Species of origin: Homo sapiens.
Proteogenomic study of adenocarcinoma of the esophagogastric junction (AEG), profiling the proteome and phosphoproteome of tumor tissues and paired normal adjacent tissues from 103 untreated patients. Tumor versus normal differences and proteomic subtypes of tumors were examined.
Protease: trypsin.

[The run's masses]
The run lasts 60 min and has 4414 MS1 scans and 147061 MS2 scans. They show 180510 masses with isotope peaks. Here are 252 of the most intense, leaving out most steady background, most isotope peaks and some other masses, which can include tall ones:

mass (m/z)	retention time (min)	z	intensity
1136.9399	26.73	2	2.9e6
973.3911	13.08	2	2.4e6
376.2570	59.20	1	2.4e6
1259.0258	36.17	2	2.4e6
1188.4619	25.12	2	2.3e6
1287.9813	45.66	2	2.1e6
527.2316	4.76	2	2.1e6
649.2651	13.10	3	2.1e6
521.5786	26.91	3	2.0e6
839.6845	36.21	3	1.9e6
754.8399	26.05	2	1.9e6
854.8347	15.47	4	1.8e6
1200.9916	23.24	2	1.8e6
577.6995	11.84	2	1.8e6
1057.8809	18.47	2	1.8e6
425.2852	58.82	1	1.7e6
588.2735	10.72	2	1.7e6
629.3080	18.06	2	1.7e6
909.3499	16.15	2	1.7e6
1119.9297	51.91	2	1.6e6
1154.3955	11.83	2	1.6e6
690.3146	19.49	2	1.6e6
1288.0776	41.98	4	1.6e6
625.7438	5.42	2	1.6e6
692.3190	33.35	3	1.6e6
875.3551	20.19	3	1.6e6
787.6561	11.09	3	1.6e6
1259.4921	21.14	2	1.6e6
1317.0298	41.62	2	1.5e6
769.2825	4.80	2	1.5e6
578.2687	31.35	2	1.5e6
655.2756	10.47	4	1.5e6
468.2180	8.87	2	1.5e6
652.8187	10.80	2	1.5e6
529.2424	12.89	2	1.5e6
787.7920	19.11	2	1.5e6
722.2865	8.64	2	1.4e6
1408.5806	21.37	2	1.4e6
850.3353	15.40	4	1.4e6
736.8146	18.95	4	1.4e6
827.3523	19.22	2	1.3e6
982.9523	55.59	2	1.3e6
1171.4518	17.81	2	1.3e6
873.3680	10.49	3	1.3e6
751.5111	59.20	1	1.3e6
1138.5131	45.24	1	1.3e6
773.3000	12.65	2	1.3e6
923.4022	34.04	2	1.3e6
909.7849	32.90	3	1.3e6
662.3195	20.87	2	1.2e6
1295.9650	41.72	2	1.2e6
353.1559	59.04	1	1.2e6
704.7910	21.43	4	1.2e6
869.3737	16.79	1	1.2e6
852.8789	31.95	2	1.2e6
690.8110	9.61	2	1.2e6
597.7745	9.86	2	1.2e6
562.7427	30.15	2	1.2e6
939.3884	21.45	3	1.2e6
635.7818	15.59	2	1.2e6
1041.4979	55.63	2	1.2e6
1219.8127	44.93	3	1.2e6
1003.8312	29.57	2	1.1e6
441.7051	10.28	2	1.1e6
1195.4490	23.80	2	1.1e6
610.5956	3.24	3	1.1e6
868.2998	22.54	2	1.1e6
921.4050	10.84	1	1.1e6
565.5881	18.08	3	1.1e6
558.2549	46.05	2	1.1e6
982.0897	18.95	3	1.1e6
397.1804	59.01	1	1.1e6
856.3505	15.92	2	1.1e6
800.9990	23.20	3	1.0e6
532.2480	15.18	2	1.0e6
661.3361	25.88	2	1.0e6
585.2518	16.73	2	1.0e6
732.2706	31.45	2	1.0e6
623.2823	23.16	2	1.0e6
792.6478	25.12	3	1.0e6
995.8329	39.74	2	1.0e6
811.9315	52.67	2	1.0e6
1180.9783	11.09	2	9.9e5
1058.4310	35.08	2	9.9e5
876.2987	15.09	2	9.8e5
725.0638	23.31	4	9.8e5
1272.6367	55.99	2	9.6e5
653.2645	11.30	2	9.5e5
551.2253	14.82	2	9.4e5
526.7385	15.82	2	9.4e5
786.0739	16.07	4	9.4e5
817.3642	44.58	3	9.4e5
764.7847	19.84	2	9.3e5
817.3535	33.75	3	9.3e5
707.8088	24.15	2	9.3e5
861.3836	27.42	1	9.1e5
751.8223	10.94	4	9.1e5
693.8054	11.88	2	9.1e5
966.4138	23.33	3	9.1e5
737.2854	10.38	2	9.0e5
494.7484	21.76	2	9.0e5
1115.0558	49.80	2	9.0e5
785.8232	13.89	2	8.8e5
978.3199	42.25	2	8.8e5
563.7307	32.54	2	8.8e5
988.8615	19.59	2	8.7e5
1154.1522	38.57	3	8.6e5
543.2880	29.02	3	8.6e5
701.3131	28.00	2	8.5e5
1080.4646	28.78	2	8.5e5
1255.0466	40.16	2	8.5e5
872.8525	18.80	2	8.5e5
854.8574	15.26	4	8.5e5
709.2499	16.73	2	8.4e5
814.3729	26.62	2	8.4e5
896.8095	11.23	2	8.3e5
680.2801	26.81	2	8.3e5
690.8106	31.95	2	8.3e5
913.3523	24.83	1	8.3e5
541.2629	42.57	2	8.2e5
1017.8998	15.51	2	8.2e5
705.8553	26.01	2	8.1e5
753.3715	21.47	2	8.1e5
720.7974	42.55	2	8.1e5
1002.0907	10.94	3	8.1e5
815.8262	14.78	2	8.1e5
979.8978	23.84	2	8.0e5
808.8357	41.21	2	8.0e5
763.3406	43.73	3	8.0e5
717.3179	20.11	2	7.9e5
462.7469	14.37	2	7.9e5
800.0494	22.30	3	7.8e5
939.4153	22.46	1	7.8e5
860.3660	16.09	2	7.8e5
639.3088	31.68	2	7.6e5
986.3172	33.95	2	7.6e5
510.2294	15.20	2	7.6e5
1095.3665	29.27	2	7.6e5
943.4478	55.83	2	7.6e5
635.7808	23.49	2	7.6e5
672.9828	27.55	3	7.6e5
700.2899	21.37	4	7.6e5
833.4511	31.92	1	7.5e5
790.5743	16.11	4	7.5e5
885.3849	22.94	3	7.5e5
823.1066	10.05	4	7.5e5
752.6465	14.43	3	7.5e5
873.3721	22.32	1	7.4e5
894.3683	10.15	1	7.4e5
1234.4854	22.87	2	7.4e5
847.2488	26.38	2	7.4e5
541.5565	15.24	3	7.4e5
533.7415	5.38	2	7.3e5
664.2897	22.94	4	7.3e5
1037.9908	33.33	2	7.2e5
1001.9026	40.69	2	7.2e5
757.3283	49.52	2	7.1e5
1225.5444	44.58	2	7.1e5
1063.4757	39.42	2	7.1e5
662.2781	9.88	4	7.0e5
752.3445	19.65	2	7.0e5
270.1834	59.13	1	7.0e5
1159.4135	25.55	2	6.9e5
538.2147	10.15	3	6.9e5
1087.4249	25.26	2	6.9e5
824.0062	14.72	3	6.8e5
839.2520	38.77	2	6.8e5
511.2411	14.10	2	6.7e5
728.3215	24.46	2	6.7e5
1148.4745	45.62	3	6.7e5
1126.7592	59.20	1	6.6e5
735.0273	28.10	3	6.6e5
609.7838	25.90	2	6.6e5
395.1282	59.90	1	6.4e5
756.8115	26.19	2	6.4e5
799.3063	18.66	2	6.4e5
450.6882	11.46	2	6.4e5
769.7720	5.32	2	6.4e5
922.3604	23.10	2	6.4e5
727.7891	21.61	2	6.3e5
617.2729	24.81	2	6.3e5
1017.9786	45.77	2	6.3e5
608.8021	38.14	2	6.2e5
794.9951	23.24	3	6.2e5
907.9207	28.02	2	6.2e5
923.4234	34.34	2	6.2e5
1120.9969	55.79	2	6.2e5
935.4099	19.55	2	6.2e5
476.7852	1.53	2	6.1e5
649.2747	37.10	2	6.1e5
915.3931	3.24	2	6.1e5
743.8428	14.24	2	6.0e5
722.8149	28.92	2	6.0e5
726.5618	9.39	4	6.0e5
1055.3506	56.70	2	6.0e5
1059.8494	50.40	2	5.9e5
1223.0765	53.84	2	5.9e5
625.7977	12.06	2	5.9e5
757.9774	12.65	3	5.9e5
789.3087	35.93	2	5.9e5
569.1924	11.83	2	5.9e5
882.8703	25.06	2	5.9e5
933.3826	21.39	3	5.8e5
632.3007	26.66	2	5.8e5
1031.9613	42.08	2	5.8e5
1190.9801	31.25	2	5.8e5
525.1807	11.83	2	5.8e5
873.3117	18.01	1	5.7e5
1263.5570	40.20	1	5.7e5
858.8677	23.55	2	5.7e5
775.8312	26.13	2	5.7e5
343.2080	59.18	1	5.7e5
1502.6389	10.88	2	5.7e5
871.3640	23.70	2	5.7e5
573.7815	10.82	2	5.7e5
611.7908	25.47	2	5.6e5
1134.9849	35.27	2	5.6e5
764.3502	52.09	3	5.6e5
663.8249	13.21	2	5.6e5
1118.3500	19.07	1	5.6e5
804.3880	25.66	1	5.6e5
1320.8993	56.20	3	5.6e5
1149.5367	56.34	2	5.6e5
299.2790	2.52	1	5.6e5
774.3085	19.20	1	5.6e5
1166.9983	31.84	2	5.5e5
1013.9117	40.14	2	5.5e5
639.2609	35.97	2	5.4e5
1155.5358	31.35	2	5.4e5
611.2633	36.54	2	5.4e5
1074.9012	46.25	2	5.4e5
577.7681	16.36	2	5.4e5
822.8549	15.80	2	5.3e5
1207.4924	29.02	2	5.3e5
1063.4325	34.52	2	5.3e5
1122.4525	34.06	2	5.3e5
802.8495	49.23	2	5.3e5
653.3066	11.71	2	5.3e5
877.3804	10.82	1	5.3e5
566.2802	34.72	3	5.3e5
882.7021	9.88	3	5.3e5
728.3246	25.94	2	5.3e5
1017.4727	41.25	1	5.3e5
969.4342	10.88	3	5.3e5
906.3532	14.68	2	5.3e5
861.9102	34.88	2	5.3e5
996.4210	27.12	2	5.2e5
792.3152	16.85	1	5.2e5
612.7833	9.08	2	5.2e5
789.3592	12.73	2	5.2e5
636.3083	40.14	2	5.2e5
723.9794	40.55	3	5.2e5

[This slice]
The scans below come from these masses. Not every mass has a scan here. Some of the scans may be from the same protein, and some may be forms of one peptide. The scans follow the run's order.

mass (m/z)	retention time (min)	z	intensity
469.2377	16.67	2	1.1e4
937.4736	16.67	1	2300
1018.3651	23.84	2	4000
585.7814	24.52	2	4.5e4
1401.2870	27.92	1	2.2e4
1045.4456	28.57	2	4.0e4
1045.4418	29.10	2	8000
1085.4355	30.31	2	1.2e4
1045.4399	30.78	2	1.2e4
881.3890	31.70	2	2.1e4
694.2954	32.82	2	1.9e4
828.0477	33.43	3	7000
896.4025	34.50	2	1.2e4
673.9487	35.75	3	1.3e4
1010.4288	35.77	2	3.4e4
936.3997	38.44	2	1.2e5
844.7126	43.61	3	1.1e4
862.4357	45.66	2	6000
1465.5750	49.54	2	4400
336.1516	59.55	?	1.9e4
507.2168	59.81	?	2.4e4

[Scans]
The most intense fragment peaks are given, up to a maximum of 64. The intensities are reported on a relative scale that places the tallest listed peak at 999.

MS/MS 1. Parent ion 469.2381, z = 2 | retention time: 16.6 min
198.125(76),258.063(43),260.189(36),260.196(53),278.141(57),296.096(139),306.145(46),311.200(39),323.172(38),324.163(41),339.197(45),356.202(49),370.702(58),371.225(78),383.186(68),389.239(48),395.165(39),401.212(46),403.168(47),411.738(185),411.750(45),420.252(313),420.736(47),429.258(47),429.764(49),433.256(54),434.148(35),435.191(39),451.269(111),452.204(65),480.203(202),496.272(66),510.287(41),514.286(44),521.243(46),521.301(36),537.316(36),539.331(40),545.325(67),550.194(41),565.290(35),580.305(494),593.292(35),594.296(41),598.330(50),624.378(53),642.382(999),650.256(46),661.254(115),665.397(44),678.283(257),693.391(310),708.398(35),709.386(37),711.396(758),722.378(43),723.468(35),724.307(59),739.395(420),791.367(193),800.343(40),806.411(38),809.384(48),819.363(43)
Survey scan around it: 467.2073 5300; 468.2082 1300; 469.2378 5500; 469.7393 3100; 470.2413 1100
Peak identities: b2-H3PO4 198.125 | y2 260.196 | b2 296.096 | y7-H3PO4 2+ 356.202 | y3-H2O 371.225 | y3 389.239 | precursor-H3PO4 2+ 420.252 | b5-H3PO4 451.269 | int. PGVEI 496.272 | y5 545.325 | b6-H3PO4 580.305 | y6-H2O 624.378 | y6 642.382 | b6-NH3 661.254 | b6 678.283 | b7-H3PO4 693.391 | y7-H3PO4 711.396 | b7 791.367 | y7 809.384
Possible sequences:
- KS[+79.9663]PGVEIK 0.99
Protein: BTB/POZ domain-containing protein KCTD3 (KCTD3, Q9Y597)

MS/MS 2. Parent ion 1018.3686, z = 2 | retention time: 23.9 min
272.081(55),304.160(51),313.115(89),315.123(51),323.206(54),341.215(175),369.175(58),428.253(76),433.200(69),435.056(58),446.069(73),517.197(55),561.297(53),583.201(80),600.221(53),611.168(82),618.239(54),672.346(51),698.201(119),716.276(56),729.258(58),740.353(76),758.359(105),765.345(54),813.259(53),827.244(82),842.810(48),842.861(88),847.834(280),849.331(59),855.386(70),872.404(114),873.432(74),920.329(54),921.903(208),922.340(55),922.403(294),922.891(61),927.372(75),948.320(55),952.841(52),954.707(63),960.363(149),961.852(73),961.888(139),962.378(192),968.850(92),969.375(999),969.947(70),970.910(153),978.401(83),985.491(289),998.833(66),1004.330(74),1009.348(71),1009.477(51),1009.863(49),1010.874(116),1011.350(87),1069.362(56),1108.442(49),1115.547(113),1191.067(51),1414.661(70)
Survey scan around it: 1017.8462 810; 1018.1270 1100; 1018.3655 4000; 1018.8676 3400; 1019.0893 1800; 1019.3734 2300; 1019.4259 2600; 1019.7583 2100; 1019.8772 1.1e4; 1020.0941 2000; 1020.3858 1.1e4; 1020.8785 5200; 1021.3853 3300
Peak identities: y2 304.160 | y3 433.200 | y4 561.297 | b6 813.259 | y14-H3PO4 2+ 847.834 | y15-NH3 2+ 952.841 | precursor-H3PO4 2+ 969.375 | precursor-H2O 2+ 1009.348 | precursor-NH3 2+ 1009.863 | y9 1108.442
Possible sequences:
- NEC[+57.0215]IS[+79.9663]EDMGDEDKEER 0.90
Protein: BRCA1-A complex subunit RAP80 (UIMC1, Q96RL1)

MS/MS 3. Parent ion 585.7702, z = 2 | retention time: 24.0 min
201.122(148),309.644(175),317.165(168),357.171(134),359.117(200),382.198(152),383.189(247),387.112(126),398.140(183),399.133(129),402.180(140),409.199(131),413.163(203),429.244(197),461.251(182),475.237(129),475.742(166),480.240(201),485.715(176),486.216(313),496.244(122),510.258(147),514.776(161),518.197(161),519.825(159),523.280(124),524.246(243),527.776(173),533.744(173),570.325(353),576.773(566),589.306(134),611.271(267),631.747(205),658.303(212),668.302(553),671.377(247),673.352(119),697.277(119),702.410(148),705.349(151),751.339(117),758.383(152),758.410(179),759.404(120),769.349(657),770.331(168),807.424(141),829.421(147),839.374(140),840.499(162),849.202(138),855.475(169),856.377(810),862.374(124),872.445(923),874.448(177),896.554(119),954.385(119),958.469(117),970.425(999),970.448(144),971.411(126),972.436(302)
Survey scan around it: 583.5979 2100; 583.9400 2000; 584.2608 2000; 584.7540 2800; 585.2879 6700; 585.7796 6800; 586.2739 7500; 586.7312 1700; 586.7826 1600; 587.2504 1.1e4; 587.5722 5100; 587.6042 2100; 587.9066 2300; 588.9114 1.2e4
Peak identities: b2 201.122 | y9 2+ 485.715 | b5-NH3 486.216 | y4 524.246 | y10-NH3 2+ 533.744 | y6-H3PO4 570.325 | precursor-H2O 2+ 576.773 | y5 611.271 | y6 668.302 | y7-H3PO4 671.377 | y7-H2O 751.339 | y8-H3PO4 758.410 | y7 769.349 | y8 856.377 | y9-H3PO4 872.445 | y9 970.425
Possible sequences:
- SLNSTGSLS[+79.9663]PK 0.95
Protein: Epidermal growth factor receptor substrate 15-like 1 (EPS15L1, Q9UBC2)

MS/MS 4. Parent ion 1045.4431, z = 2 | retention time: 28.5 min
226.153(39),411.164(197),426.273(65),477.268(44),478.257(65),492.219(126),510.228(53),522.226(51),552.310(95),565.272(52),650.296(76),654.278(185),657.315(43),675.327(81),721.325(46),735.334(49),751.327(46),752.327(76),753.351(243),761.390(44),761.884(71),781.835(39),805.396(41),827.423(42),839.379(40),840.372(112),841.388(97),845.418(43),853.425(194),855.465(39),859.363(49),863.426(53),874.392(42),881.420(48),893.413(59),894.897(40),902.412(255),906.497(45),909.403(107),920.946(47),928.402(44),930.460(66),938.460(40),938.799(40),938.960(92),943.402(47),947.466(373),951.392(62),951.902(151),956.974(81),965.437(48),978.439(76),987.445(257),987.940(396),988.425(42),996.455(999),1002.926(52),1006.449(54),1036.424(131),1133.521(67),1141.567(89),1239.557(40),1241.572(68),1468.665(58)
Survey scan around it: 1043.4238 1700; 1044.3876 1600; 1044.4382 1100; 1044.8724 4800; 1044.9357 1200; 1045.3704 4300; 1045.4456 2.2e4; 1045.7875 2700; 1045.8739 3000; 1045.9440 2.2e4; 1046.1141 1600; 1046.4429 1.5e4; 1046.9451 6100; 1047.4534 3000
Peak identities: y2-H2O 226.153 | y3 411.164 | y4-H3PO4 426.273 | b5-H2O 492.219 | b5 510.228 | int. PSHGSV 565.272 | y6-H3PO4 650.296 | b7 654.278 | b8-H2O 735.334 | y7-H3PO4 751.327 | b8 753.351 | y15-H2O 2+ 781.835 | b9 840.372 | y16 2+ 859.363 | y18-H3PO4 2+ 902.412 | b10-H2O 909.403 | y18 2+ 951.392 | precursor-H3PO4 2+ 996.455 | precursor-H2O 2+ 1036.424 | y12-H3PO4 1239.557 | b13 1241.572 | b16-H3PO4 1468.665
Possible sequences:
- STPSHGSVSSLNSTGS[+79.9663]LS[+79.9663]PK 0.85
- STPSHGSVSSLNST[+79.9663]GSLS[+79.9663]PK 0.10
These differ only in where the modification sits.
Protein: Epidermal growth factor receptor substrate 15-like 1 (EPS15L1, Q9UBC2)

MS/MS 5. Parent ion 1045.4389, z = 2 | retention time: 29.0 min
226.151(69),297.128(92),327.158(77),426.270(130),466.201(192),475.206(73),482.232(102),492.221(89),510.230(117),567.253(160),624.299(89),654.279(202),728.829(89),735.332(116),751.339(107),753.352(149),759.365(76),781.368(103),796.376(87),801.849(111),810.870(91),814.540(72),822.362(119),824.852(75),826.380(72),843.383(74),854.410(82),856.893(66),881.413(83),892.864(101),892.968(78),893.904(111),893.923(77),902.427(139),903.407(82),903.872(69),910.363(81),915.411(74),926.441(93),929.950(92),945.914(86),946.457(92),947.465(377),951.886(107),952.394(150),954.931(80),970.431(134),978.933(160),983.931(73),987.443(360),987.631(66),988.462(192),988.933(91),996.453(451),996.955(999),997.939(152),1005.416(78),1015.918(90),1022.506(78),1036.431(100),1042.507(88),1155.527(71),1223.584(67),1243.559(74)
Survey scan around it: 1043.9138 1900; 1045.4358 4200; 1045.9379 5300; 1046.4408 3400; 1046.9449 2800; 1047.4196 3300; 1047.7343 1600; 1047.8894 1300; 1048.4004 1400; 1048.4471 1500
Peak identities: y4-H3PO4 426.270 | int. PSHGS 466.201 | a5 482.232 | b5-H2O 492.221 | b5 510.230 | b6 567.253 | b7 654.279 | b8-H2O 735.332 | y7-H2O 751.339 | b8 753.352 | b9-H3PO4 822.362 | y18-H3PO4 2+ 902.427 | y9 970.431 | precursor-H3PO4 2+ 996.453 | precursor-H3PO4 2+ M+1 996.955 | precursor-H2O 2+ 1036.431
Possible sequences:
- STPSHGSVS[+79.9663]SLNSTGSLS[+79.9663]PK 0.35
- STPSHGSVSSLNSTGS[+79.9663]LS[+79.9663]PK 0.20
- STPSHGSVSS[+79.9663]LNSTGSLS[+79.9663]PK 0.15
- STPSHGSVSSLNST[+79.9663]GSLS[+79.9663]PK 0.05
These differ only in where the modification sits.
Protein: Epidermal growth factor receptor substrate 15-like 1 (EPS15L1, Q9UBC2), if the peptide is right

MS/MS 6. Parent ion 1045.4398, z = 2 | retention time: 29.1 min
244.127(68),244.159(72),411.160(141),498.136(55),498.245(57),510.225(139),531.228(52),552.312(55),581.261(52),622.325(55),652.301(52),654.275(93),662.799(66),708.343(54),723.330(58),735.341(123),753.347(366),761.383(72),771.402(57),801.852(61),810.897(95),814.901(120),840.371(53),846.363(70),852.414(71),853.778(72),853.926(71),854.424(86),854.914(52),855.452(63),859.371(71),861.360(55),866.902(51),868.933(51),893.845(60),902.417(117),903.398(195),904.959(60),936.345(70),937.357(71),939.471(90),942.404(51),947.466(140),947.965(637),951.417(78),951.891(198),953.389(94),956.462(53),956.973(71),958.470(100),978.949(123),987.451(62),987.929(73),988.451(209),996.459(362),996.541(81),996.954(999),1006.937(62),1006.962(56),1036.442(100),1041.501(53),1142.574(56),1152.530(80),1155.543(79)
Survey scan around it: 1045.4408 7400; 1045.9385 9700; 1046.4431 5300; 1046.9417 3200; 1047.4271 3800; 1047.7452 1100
Peak identities: int. GSV 244.127 | y2 244.159 | y3 411.160 | b5 510.225 | b7 654.275 | b14-H3PO4 2+ 662.799 | b8-H2O 735.341 | b8 753.347 | b9 840.371 | y16 2+ 859.371 | y18-H3PO4 2+ 902.417 | y18-H2O 2+ 942.404 | y18 2+ 951.417 | y9-NH3 953.389 | precursor-H3PO4 2+ 996.459 | precursor-H2O 2+ 1036.442 | y11-H3PO4 1152.530
Possible sequences:
- STPSHGSVSS[+79.9663]LNSTGSLS[+79.9663]PK 0.40
- STPSHGSVSSLNS[+79.9663]TGSLS[+79.9663]PK 0.20
- STPSHGSVSSLNSTGS[+79.9663]LS[+79.9663]PK 0.15
- STPSHGSVSSLNST[+79.9663]GSLS[+79.9663]PK 0.10
These differ only in where the modification sits.
Protein: Epidermal growth factor receptor substrate 15-like 1 (EPS15L1, Q9UBC2), if the peptide is right

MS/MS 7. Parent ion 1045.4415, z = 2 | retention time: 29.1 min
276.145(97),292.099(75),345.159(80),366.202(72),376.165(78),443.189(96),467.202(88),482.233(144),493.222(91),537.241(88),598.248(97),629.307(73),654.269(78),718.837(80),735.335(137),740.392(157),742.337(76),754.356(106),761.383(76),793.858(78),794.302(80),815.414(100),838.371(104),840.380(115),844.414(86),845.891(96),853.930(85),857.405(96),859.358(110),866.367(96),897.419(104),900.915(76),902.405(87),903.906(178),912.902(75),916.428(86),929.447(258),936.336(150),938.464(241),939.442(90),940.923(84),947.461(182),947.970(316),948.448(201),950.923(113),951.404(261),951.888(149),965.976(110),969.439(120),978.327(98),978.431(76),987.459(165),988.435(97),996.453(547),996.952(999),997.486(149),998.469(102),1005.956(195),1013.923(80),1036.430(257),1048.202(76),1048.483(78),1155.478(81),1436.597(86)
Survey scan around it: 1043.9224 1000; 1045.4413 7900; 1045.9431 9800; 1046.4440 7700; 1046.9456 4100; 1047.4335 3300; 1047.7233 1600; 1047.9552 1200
Peak identities: b8-H2O 735.335 | y8-H3PO4 838.371 | b9 840.380 | y16 2+ 859.358 | y18-H3PO4 2+ 902.405 | y8 936.336 | y18 2+ 951.404 | precursor-H3PO4 2+ 996.453 | precursor-H3PO4 2+ M+1 996.952 | precursor-H2O 2+ 1036.430 | y13 1436.597
Possible sequences:
- STPSHGSVSSLNSTGS[+79.9663]LS[+79.9663]PK 0.40
- STPSHGSVSSLNS[+79.9663]TGSLS[+79.9663]PK 0.20
- STPSHGSVSSLNST[+79.9663]GSLS[+79.9663]PK 0.10
- STPSHGSVSSLNS[+79.9663]TGS[+79.9663]LSPK 0.05
These differ only in where the modification sits.
Protein: Epidermal growth factor receptor substrate 15-like 1 (EPS15L1, Q9UBC2), if the peptide is right

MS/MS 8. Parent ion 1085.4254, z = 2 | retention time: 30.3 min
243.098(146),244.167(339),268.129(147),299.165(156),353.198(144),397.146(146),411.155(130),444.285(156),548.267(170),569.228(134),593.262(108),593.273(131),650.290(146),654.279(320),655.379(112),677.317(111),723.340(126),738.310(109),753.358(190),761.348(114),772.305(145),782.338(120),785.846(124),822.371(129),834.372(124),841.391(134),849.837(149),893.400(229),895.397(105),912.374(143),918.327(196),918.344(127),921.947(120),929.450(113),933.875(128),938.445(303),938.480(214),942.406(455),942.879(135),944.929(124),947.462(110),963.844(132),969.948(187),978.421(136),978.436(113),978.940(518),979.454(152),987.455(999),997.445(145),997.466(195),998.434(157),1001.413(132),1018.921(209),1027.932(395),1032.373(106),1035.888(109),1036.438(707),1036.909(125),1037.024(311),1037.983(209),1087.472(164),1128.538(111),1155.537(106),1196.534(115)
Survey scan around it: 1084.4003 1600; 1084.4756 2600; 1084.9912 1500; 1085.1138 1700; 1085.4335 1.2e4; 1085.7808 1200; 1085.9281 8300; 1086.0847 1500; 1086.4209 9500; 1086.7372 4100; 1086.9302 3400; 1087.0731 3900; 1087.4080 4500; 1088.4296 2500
Peak identities: y2 244.167 | b3-H2O 268.129 | y5-H3PO4 593.273 | y6-H3PO4 650.290 | b7 654.279 | b8 753.358 | b9-H2O 822.371 | y8-H3PO4 918.344 | y17-H2O 2+ 933.875 | y18-H3PO4 2+ 942.406 | y17 2+ 942.879 | b18 2+ 963.844 | y9-H3PO4 1032.373 | precursor-H3PO4 2+ 1036.438
Possible sequences:
- STPSHGSVSSLNS[+79.9663]TGS[+79.9663]LS[+79.9663]PK 0.35
- STPSHGSVSSLNST[+79.9663]GS[+79.9663]LS[+79.9663]PK 0.15
- STPSHGSVS[+79.9663]SLNSTGS[+79.9663]LS[+79.9663]PK 0.10
These differ only in where the modification sits.
Protein: Epidermal growth factor receptor substrate 15-like 1 (EPS15L1, Q9UBC2), if the peptide is right

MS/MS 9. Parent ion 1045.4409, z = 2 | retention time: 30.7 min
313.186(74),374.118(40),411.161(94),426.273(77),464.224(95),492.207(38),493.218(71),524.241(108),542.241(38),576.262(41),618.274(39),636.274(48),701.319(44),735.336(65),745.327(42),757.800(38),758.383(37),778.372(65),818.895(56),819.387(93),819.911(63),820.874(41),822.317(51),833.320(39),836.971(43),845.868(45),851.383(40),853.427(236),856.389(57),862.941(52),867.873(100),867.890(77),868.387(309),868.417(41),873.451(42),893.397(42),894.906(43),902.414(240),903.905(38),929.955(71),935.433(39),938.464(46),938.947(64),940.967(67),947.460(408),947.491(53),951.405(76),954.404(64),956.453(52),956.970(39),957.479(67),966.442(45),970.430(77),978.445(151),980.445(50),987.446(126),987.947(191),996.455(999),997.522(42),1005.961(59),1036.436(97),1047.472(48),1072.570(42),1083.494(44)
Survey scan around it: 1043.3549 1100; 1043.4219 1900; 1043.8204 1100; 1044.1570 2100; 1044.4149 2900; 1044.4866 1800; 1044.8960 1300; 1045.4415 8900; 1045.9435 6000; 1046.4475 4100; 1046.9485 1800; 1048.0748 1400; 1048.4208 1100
Relative to scan 3, this peptide measures about 919.34 Da heavier. Recurring here: that scan's y4, y8 and y9.
Peak identities: y3-H3PO4 313.186 | y3 411.161 | y4-H3PO4 426.273 | y4 524.241 | b7-H3PO4 636.274 | b8-H3PO4 735.336 | y16 2+ 819.387 | b8 833.320 | y8 856.389 | y18-H3PO4 2+ 902.414 | y18 2+ 951.405 | y9 970.430 | precursor-H3PO4 2+ 996.455 | precursor-H2O 2+ 1036.436 | y11-H3PO4 1072.570 | y10 1083.494
Possible sequences:
- STPS[+79.9663]HGSVSSLNSTGSLS[+79.9663]PK 0.60
- STPSHGS[+79.9663]VSSLNSTGSLS[+79.9663]PK 0.30
These differ only in where the modification sits.
Protein: Epidermal growth factor receptor substrate 15-like 1 (EPS15L1, Q9UBC2)

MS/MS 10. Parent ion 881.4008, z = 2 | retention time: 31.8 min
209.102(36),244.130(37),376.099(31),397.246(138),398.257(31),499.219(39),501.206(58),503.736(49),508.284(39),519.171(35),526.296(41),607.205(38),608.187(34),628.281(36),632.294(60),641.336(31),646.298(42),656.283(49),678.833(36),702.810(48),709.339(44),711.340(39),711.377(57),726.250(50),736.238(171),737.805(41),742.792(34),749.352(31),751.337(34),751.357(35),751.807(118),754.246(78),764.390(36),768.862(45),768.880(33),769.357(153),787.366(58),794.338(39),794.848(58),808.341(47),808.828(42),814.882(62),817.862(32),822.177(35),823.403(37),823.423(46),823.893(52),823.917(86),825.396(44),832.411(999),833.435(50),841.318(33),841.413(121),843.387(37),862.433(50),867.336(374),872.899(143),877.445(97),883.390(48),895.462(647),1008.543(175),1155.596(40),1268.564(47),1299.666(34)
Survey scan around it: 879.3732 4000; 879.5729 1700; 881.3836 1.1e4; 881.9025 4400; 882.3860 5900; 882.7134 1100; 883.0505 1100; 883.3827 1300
Peak identities: b2 209.102 | b3 376.099 | y4-H2O 508.284 | y4 526.296 | y12-H2O 2+ 641.336 | b7-H3PO4 656.283 | b14-H3PO4 2+ 702.810 | y6 711.377 | b7-H2O 736.238 | b14-H2O 2+ 742.792 | b14 2+ 751.807 | b7 754.246 | b8-H3PO4 769.357 | b15 2+ 808.341 | precursor-H3PO4 2+ 832.411 | b8 867.336 | y8-H2O 877.445 | y8 895.462 | y9 1008.543 | y10 1155.596 | y12 1299.666
Possible sequences:
- HAS[+79.9663]SGSFLPSANEHLK 0.90
- HASS[+79.9663]GSFLPSANEHLK 0.10
These differ only in where the modification sits.
Protein: Glutaredoxin-3 (GLRX3, O76003)

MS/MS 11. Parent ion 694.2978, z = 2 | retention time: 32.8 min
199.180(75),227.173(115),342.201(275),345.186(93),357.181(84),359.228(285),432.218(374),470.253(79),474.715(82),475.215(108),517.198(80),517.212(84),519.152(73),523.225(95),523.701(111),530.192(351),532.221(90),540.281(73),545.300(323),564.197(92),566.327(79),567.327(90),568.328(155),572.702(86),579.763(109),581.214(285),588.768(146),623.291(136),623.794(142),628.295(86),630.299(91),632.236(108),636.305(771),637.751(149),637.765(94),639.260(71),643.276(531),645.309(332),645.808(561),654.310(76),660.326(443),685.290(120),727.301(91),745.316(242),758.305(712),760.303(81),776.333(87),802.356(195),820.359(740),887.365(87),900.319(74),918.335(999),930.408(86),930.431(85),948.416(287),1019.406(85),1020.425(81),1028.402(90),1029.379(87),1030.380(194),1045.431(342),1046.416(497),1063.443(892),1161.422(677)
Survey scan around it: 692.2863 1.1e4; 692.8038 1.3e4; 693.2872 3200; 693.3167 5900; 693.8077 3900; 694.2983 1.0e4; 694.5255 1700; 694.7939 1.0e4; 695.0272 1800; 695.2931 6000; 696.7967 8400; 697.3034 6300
Peak identities: a2 199.180 | b2 227.173 | b3 342.201 | y3-H3PO4 345.186 | y4-H3PO4 432.218 | b4 470.253 | y8-H3PO4 2+ 474.715 | y8 2+ 523.701 | y4 530.192 | y9-H3PO4 2+ 532.221 | y5-H3PO4 545.300 | y9-NH3 2+ 572.702 | y9 2+ 581.214 | y10-H3PO4 2+ 588.768 | b5 630.299 | y10 2+ 637.751 | y5 643.276 | precursor-H3PO4 2+ 645.309 | y6-H3PO4 660.326 | precursor-H2O 2+ 685.290 | b6-H2O 727.301 | b6 745.316 | y6 758.305 | y7-H3PO4 820.359 | y7-H2O 900.319 | y7 918.335 | y8-H3PO4 948.416 | y8-H2O 1028.402 | y8-NH3 1029.379 | y9-H3PO4 1063.443 | y9 1161.422
Possible sequences:
- LLDQC[+57.0215]DLSTS[+79.9663]R 0.80
- LLDQC[+57.0215]DLST[+79.9663]SR 0.15
These differ only in where the modification sits.
Protein: BTB/POZ domain-containing protein KCTD3 (KCTD3, Q9Y597)

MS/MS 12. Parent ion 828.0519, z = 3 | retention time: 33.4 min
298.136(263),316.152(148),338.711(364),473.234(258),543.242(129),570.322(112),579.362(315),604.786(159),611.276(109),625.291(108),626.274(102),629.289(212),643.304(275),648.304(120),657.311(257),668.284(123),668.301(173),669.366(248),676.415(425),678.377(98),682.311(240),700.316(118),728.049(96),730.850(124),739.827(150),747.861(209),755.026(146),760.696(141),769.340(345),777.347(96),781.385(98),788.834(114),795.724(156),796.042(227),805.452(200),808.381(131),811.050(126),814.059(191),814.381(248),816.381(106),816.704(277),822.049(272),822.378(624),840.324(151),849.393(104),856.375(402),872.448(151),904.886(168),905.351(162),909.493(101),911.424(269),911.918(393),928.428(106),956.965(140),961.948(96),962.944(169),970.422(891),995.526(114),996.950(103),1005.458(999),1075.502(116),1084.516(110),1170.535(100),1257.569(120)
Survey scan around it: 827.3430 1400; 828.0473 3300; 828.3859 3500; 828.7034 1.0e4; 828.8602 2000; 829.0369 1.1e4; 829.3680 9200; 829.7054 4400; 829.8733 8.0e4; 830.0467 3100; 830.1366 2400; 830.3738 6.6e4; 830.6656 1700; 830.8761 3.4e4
Peak identities: b3-H2O 298.136 | b3 316.152 | y6-H3PO4 570.322 | y5 611.276 | y12 2+ 629.289 | b6-NH3 643.304 | y6 668.301 | b15-NH3 2+ 747.861 | y7 769.340 | precursor-NH3 3+ 822.049 | precursor-NH3 3+ M+1 822.378 | y8 856.375 | y9-H3PO4 872.448 | y18 2+ 911.424 | y18 2+ M+1 911.918 | y19 2+ 961.948 | y9 970.422 | y20-NH3 2+ 996.950 | y20 2+ 1005.458 | y11 1170.535 | y12 1257.569
Possible sequences:
- DSLRSTPSHGSVSSLNSTGSLS[+79.9663]PK at M+1 0.80
- DSLRSTPSHGSVSSLNSTGS[+79.9663]LSPK at M+1 0.10
These differ only in where the modification sits.
Protein: Epidermal growth factor receptor substrate 15-like 1 (EPS15L1, Q9UBC2)

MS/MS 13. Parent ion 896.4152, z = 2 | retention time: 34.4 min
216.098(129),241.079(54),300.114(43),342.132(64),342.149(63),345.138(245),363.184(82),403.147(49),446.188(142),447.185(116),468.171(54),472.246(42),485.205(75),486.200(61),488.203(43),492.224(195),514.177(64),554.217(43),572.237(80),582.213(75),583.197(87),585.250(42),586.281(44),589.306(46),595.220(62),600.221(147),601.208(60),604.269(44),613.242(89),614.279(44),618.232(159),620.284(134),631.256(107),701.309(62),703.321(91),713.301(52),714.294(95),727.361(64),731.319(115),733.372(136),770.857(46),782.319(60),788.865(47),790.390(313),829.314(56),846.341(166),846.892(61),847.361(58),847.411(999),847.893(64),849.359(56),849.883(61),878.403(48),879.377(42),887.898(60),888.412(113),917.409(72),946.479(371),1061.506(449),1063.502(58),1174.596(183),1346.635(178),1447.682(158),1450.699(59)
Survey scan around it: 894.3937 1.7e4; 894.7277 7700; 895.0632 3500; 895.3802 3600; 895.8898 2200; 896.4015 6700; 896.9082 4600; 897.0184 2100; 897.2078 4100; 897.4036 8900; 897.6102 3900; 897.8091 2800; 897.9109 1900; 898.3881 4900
Peak identities: b2 216.098 | b3 345.138 | y3 363.184 | int. ETGD 403.147 | b4 446.188 | y4 492.224 | b6-H2O 600.221 | b6-NH3 601.208 | b6 618.232 | y5 620.284 | a7 703.321 | b7-H2O 713.301 | b7-NH3 714.294 | b7 731.319 | y6 733.372 | y15 2+ 788.865 | y7 790.390 | b8-NH3 829.314 | b8 846.341 | y8 847.411 | precursor-NH3 2+ 887.898 | y9 946.479 | y10 1061.506 | y11 1174.596 | y13 1346.635 | y14 1447.682
Possible sequences:
- SQETGDLDVGGLQETDK 0.99
Protein: Fibulin-1 (FBLN1, P23142)

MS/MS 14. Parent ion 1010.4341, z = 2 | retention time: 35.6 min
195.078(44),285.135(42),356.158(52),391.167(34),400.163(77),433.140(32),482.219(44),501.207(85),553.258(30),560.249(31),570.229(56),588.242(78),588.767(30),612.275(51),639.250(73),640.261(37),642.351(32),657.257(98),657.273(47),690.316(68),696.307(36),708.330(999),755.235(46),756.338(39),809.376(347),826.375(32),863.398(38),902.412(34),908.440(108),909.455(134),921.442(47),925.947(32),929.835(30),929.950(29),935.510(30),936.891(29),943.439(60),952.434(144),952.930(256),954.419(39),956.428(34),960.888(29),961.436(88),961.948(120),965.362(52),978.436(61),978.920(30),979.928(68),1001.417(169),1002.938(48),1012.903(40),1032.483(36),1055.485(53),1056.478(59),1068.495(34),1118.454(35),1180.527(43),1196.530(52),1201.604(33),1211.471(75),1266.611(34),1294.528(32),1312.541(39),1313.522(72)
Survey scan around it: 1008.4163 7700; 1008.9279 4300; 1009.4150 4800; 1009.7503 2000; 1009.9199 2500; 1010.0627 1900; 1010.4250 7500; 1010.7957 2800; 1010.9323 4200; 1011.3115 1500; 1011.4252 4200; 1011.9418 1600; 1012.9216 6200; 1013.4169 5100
Peak identities: b2 285.135 | y3 356.158 | b3 400.163 | int. PPSAE 482.219 | b4 501.207 | int. PPSAEA 553.258 | b5-H2O 570.229 | b5 588.242 | b6-H3PO4 657.257 | y7-H2O 690.316 | y7 708.330 | b6 755.235 | y8 809.376 | y9 908.440 | y17 2+ 936.891 | precursor-H3PO4 2+ 961.436 | b8 965.362 | precursor-H2O 2+ 1001.417 | y10 1055.485 | b10 1211.471 | b11-H2O 1294.528 | b11 1312.541
Possible sequences:
- FHDTSS[+79.9663]PLM[+15.9949]VTPPSAEAH 0.95
Protein: Epidermal growth factor receptor substrate 15-like 1 (EPS15L1, Q9UBC2)

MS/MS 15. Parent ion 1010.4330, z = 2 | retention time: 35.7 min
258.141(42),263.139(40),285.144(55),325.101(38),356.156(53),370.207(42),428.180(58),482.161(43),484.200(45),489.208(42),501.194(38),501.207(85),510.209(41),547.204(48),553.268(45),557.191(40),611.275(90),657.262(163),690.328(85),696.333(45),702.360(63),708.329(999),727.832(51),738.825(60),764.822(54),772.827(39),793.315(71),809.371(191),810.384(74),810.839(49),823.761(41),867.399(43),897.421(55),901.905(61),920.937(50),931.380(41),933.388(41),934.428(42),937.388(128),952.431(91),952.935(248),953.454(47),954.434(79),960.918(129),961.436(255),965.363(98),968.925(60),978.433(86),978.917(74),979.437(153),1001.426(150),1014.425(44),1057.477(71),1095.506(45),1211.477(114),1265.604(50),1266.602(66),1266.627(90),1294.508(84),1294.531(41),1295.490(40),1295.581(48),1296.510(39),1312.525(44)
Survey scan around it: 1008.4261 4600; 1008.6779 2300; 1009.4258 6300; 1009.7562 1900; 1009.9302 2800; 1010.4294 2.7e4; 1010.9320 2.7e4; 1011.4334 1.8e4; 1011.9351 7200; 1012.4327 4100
The same precursor as scan 14 and at about the same time. The peaks in common include that scan's b4, b8, b10, b11, y3, y7 and y8.
Peak identities: y3 356.156 | b4 501.207 | y6 611.275 | b6-H3PO4 657.262 | y7-H2O 690.328 | y7 708.329 | y8 809.371 | y15 2+ 810.839 | b8-H3PO4 867.399 | precursor-H3PO4 2+ 961.436 | b8 965.363 | precursor-H2O 2+ 1001.426 | b9-H3PO4 1014.425 | b10 1211.477 | y12 1265.604 | y12 M+1 1266.602 | b11-H2O 1294.508 | b11 1312.525
Possible sequences:
- FHDTSS[+79.9663]PLM[+15.9949]VTPPSAEAH 0.75
- FHDTS[+79.9663]SPLM[+15.9949]VTPPSAEAH 0.25
These differ only in where the modification sits.
Protein: Epidermal growth factor receptor substrate 15-like 1 (EPS15L1, Q9UBC2)

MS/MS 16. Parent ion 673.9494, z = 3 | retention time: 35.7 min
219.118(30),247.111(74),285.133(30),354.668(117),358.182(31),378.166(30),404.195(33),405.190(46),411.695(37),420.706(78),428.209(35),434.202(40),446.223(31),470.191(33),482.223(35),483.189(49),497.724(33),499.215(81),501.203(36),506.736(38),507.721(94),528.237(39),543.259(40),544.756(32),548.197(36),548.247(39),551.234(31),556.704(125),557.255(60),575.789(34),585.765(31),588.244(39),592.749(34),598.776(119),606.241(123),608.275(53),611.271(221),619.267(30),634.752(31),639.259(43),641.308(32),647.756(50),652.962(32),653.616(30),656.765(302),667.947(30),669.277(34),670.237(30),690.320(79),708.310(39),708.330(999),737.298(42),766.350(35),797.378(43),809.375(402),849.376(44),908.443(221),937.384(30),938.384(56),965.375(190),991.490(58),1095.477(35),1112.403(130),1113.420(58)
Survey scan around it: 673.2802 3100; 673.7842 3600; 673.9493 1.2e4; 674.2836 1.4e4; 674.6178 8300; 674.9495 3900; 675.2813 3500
Same neutral mass as scan 14, at another charge and at about the same time. Shared peaks include scan 14's b2, b4, b5, b8, y7, y8 and y9.
Peak identities: int. M[+15.9949]V 247.111 | b2 285.133 | y7 2+ 354.668 | y8 2+ 405.190 | b8-H3PO4 2+ 434.202 | int. PPSAE 482.223 | b8 2+ 483.189 | b4 501.203 | b9-H3PO4 2+ 507.721 | y10 2+ 528.237 | b9 2+ 556.704 | b10-H3PO4 2+ 557.255 | y11-H2O 2+ 575.789 | b5 588.244 | b10 2+ 606.241 | y6 611.271 | b11-H2O 2+ 647.756 | b11 2+ 656.765 | precursor-H2O 3+ 667.947 | y7-H2O 690.320 | y7 708.330 | y8 809.375 | y9 908.443 | b8 965.375 | b9 1112.403
Possible sequences:
- FHDTSS[+79.9663]PLM[+15.9949]VTPPSAEAH 0.85
- FHDTS[+79.9663]SPLM[+15.9949]VTPPSAEAH 0.05
These differ only in where the modification sits.
Protein: Epidermal growth factor receptor substrate 15-like 1 (EPS15L1, Q9UBC2)

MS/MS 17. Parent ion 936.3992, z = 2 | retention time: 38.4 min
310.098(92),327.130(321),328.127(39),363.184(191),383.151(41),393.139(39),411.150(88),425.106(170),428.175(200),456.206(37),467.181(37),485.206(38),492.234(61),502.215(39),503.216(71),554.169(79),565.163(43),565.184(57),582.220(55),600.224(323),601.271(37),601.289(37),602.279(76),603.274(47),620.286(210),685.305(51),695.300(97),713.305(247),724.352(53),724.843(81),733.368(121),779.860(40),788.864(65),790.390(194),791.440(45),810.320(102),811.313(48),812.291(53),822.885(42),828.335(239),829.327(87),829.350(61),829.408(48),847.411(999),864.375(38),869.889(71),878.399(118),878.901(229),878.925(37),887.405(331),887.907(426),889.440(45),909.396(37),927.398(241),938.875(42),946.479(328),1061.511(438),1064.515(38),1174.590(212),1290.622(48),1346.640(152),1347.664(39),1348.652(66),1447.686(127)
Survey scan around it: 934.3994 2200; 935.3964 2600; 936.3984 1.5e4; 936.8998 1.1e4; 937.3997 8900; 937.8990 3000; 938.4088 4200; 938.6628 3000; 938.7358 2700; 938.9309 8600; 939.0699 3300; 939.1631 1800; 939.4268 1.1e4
Against scan 13, the neutral mass is about 79.97 Da heavier. Shared peaks include scan 13's y7, y8, y9, y10, y11, y13, y14 and y15 2+. Moved by the same mass: scan 13's b3 to 425.106.
Peak identities: b3-H3PO4 327.130 | y3 363.184 | b3 425.106 | b4-H3PO4 428.175 | b5-H2O 565.163 | b6-H3PO4 600.224 | y5-H2O 602.279 | y5 620.286 | b7-H3PO4 713.305 | y14 2+ 724.352 | y6 733.368 | y15-H2O 2+ 779.860 | y15 2+ 788.864 | y7 790.390 | b8-H3PO4 828.335 | y8-H2O 829.408 | y8 847.411 | precursor-H3PO4 2+ 887.405 | precursor-H3PO4 2+ M+1 887.907 | precursor-H2O 2+ 927.398 | y9 946.479 | y10 1061.511 | y11 1174.590 | y13 1346.640 | y14 1447.686
Possible sequences:
- S[+79.9663]QETGDLDVGGLQETDK 0.99
Protein: Fibulin-1 (FBLN1, P23142)

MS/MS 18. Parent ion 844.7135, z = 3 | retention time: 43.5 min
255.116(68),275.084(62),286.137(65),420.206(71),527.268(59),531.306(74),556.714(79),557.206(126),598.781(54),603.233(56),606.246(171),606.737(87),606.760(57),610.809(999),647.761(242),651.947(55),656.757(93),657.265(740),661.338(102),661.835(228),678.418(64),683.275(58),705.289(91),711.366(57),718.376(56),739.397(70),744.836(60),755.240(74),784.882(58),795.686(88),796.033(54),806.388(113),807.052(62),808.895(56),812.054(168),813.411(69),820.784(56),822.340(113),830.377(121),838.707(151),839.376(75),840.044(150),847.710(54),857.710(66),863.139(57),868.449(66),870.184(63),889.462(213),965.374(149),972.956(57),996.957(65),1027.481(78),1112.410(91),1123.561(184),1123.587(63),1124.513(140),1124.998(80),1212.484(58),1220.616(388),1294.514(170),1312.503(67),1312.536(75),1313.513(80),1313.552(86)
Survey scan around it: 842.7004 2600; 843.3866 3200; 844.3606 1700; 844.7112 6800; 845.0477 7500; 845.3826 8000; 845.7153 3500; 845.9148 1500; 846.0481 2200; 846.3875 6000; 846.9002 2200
Compared with scan 14, this peptide measures about 512.27 Da heavier. Shared peaks include that scan's b6, b8 and b11. Moved by the same mass: that scan's y7 to 1220.616 (y11 here).
Peak identities: y4 531.306 | b9 2+ 556.714 | b10 2+ 606.246 | y11 2+ 610.809 | b11-H2O 2+ 647.761 | b11 2+ 656.757 | b6-H3PO4 657.265 | y12 2+ 661.338 | b12 2+ 705.289 | y6 739.397 | b6 755.240 | precursor-H3PO4 3+ 812.054 | precursor-H2O 3+ 838.707 | y7 868.449 | y16 2+ 889.462 | b8 965.374 | y17 2+ 972.956 | b9 1112.410 | y10 1123.561 | y20 2+ 1124.513 | y11 1220.616 | b11-H2O 1294.514 | b11 1312.536
Possible sequences:
- FHDTSS[+79.9663]PLM[+15.9949]VTPPSAEAHWAVR 0.90
- FHDTS[+79.9663]SPLM[+15.9949]VTPPSAEAHWAVR 0.05
These differ only in where the modification sits.
Protein: Epidermal growth factor receptor substrate 15-like 1 (EPS15L1, Q9UBC2)

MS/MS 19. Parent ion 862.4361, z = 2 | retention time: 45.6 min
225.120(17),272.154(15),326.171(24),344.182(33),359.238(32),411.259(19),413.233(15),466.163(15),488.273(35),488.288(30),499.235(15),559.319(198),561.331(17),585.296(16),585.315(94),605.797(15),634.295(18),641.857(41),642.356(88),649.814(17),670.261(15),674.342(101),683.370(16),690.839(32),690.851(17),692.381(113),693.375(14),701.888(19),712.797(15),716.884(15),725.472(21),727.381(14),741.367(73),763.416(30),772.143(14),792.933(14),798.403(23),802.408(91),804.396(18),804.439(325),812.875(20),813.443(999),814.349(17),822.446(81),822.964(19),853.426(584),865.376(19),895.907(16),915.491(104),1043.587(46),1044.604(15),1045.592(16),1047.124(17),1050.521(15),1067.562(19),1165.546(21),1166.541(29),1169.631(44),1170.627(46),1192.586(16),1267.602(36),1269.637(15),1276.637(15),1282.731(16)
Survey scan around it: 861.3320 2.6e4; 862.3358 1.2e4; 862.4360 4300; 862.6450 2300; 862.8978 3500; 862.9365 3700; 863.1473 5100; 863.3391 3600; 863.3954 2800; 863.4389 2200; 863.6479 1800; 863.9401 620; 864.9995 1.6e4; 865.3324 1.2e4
Peak identities: b2-H2O 225.120 | b3-H2O 326.171 | b3 344.182 | y3 359.238 | y4 488.288 | y5 559.319 | y11-H3PO4 2+ 585.315 | y10 2+ 605.797 | y11 2+ 634.295 | y12-H3PO4 2+ 641.857 | y6 674.342 | y12 2+ 690.851 | y13-H3PO4 2+ 692.381 | y13 2+ 741.367 | y7 802.408 | precursor-H3PO4 2+ 813.443 | precursor-H2O 2+ 853.426 | y8 915.491 | y9 1043.587 | b9 1050.521 | b10-H3PO4 1067.562 | b10 1165.546 | b10 M+1 1166.541 | y11-H3PO4 1169.631 | y11-H3PO4 M+1 1170.627 | y10-H2O 1192.586 | y11 1267.602 | y12-H3PO4 1282.731
Possible sequences:
- ELTIGS[+79.9663]KLQDAEIAR 0.99
Protein: Protein S100-A6 (S100A6, P06703)

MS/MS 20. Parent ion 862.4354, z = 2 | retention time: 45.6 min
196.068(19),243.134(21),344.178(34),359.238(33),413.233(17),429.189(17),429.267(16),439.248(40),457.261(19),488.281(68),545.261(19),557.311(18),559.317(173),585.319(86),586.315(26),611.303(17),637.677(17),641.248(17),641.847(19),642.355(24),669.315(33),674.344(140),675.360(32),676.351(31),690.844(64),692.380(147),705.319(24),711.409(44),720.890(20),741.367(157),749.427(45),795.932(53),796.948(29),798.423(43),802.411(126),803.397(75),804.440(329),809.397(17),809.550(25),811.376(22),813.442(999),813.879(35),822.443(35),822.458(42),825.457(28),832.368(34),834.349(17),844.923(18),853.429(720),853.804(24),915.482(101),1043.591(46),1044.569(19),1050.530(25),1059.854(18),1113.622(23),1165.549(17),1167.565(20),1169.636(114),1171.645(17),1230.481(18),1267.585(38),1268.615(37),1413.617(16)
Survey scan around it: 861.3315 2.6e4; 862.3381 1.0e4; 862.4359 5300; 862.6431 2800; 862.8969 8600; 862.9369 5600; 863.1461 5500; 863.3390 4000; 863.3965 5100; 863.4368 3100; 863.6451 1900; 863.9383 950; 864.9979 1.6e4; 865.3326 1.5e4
Same precursor as scan 19 and at about the same time. Recurring here: that scan's y5, y6, y7, y8, y9, y11, y12 2+ and y13 2+.
Peak identities: b2 243.134 | b3 344.178 | y3 359.238 | a4 429.267 | b4-H2O 439.248 | b4 457.261 | y4 488.281 | y5 559.317 | y11-H3PO4 2+ 585.319 | y12-H3PO4 2+ 641.847 | y6 674.344 | y12 2+ 690.844 | y13-H3PO4 2+ 692.380 | b7-H3PO4 711.409 | y13 2+ 741.367 | y7 802.411 | precursor-H3PO4 2+ 813.442 | precursor-H2O 2+ 853.429 | y8 915.482 | y9 1043.591 | b9 1050.530 | b10 1165.549 | y11-H3PO4 1169.636 | y11 1267.585
Possible sequences:
- ELTIGS[+79.9663]KLQDAEIAR 0.99
Protein: Protein S100-A6 (S100A6, P06703)

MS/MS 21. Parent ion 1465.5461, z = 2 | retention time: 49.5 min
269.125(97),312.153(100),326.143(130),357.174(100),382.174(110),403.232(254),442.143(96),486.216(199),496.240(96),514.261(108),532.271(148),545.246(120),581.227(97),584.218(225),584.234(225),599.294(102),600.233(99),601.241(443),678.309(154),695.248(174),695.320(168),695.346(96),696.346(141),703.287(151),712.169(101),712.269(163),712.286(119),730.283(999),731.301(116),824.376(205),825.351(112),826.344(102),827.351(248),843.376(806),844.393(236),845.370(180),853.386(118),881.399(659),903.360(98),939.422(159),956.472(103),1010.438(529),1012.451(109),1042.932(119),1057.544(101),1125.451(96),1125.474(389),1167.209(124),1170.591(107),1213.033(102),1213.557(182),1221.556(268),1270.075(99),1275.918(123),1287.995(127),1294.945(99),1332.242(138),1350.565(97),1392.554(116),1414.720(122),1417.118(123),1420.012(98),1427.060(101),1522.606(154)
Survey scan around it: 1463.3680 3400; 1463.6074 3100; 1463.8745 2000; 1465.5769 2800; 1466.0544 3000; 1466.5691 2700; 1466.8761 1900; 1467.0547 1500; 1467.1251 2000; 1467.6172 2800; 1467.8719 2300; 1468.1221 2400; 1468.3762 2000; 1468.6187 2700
Peak identities: int. ELN 357.174 | y3 403.232 | int. ELNE 486.216 | y4-H2O 514.261 | y4 532.271 | b5-NH3 584.218 | b5 601.241 | y5-NH3 678.309 | y5 695.346 | b6-H2O 712.286 | b6 730.283 | y6 824.376 | b7-H2O 825.351 | b7-NH3 826.344 | b7 843.376 | y7 881.399 | b8-NH3 939.422 | b8 956.472 | y8 1010.438 | y9 1125.474 | b10 1213.557
Possible sequences:
- DELNEELIQEES[+79.9663]S[+79.9663]EDEGEYEEVR 0.99
Protein: Ribosome quality control complex subunit NEMF (NEMF, O60524)

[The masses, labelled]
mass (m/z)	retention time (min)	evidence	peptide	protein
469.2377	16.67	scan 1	KS[+79.9663]PGVEIK	KCTD3
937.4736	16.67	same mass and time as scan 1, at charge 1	KS[+79.9663]PGVEIK	KCTD3
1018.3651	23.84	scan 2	NEC[+57.0215]IS[+79.9663]EDMGDEDKEER	UIMC1
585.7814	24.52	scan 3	SLNSTGSLS[+79.9663]PK	EPS15L1
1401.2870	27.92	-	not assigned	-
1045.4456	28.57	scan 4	STPSHGSVSSLNSTGS[+79.9663]LS[+79.9663]PK (site uncertain)	EPS15L1
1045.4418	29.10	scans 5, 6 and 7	STPSHGSVSS[+79.9663]LNSTGSLS[+79.9663]PK (only a guess)	EPS15L1, if the peptide is right
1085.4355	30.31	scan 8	STPSHGSVSSLNS[+79.9663]TGS[+79.9663]LS[+79.9663]PK (only a guess)	EPS15L1, if the peptide is right
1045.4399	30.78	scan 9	STPS[+79.9663]HGSVSSLNSTGSLS[+79.9663]PK (site uncertain)	EPS15L1
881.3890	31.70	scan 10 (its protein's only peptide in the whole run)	HAS[+79.9663]SGSFLPSANEHLK (site uncertain)	GLRX3 (rests on one peptide)
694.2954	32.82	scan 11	LLDQC[+57.0215]DLSTS[+79.9663]R (site uncertain)	KCTD3
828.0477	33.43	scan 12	DSLRSTPSHGSVSSLNSTGSLS[+79.9663]PK at M+1 (site uncertain)	EPS15L1
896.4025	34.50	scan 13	SQETGDLDVGGLQETDK	FBLN1
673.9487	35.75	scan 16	FHDTSS[+79.9663]PLM[+15.9949]VTPPSAEAH (site uncertain)	EPS15L1
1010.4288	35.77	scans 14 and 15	FHDTSS[+79.9663]PLM[+15.9949]VTPPSAEAH	EPS15L1
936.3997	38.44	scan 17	S[+79.9663]QETGDLDVGGLQETDK	FBLN1
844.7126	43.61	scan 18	FHDTSS[+79.9663]PLM[+15.9949]VTPPSAEAHWAVR (site uncertain)	EPS15L1
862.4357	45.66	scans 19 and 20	ELTIGS[+79.9663]KLQDAEIAR	S100A6
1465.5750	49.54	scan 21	DELNEELIQEES[+79.9663]S[+79.9663]EDEGEYEEVR	NEMF
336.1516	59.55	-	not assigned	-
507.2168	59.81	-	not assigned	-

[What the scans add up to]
- Scans 1 and 11: 2 peptides of BTB/POZ domain-containing protein KCTD3 (KCTD3, Q9Y597). These scans cover residues 595-605 and 710-717 of its 815 residues.
- Scans 3, 4, 9, 12, 14, 15, 16 and 18: 5 peptides of Epidermal growth factor receptor substrate 15-like 1 (EPS15L1, Q9UBC2). These scans cover residues 103-124 and 234-257 of its 864 residues. Scans 5, 6, 7 and 8 may belong here too.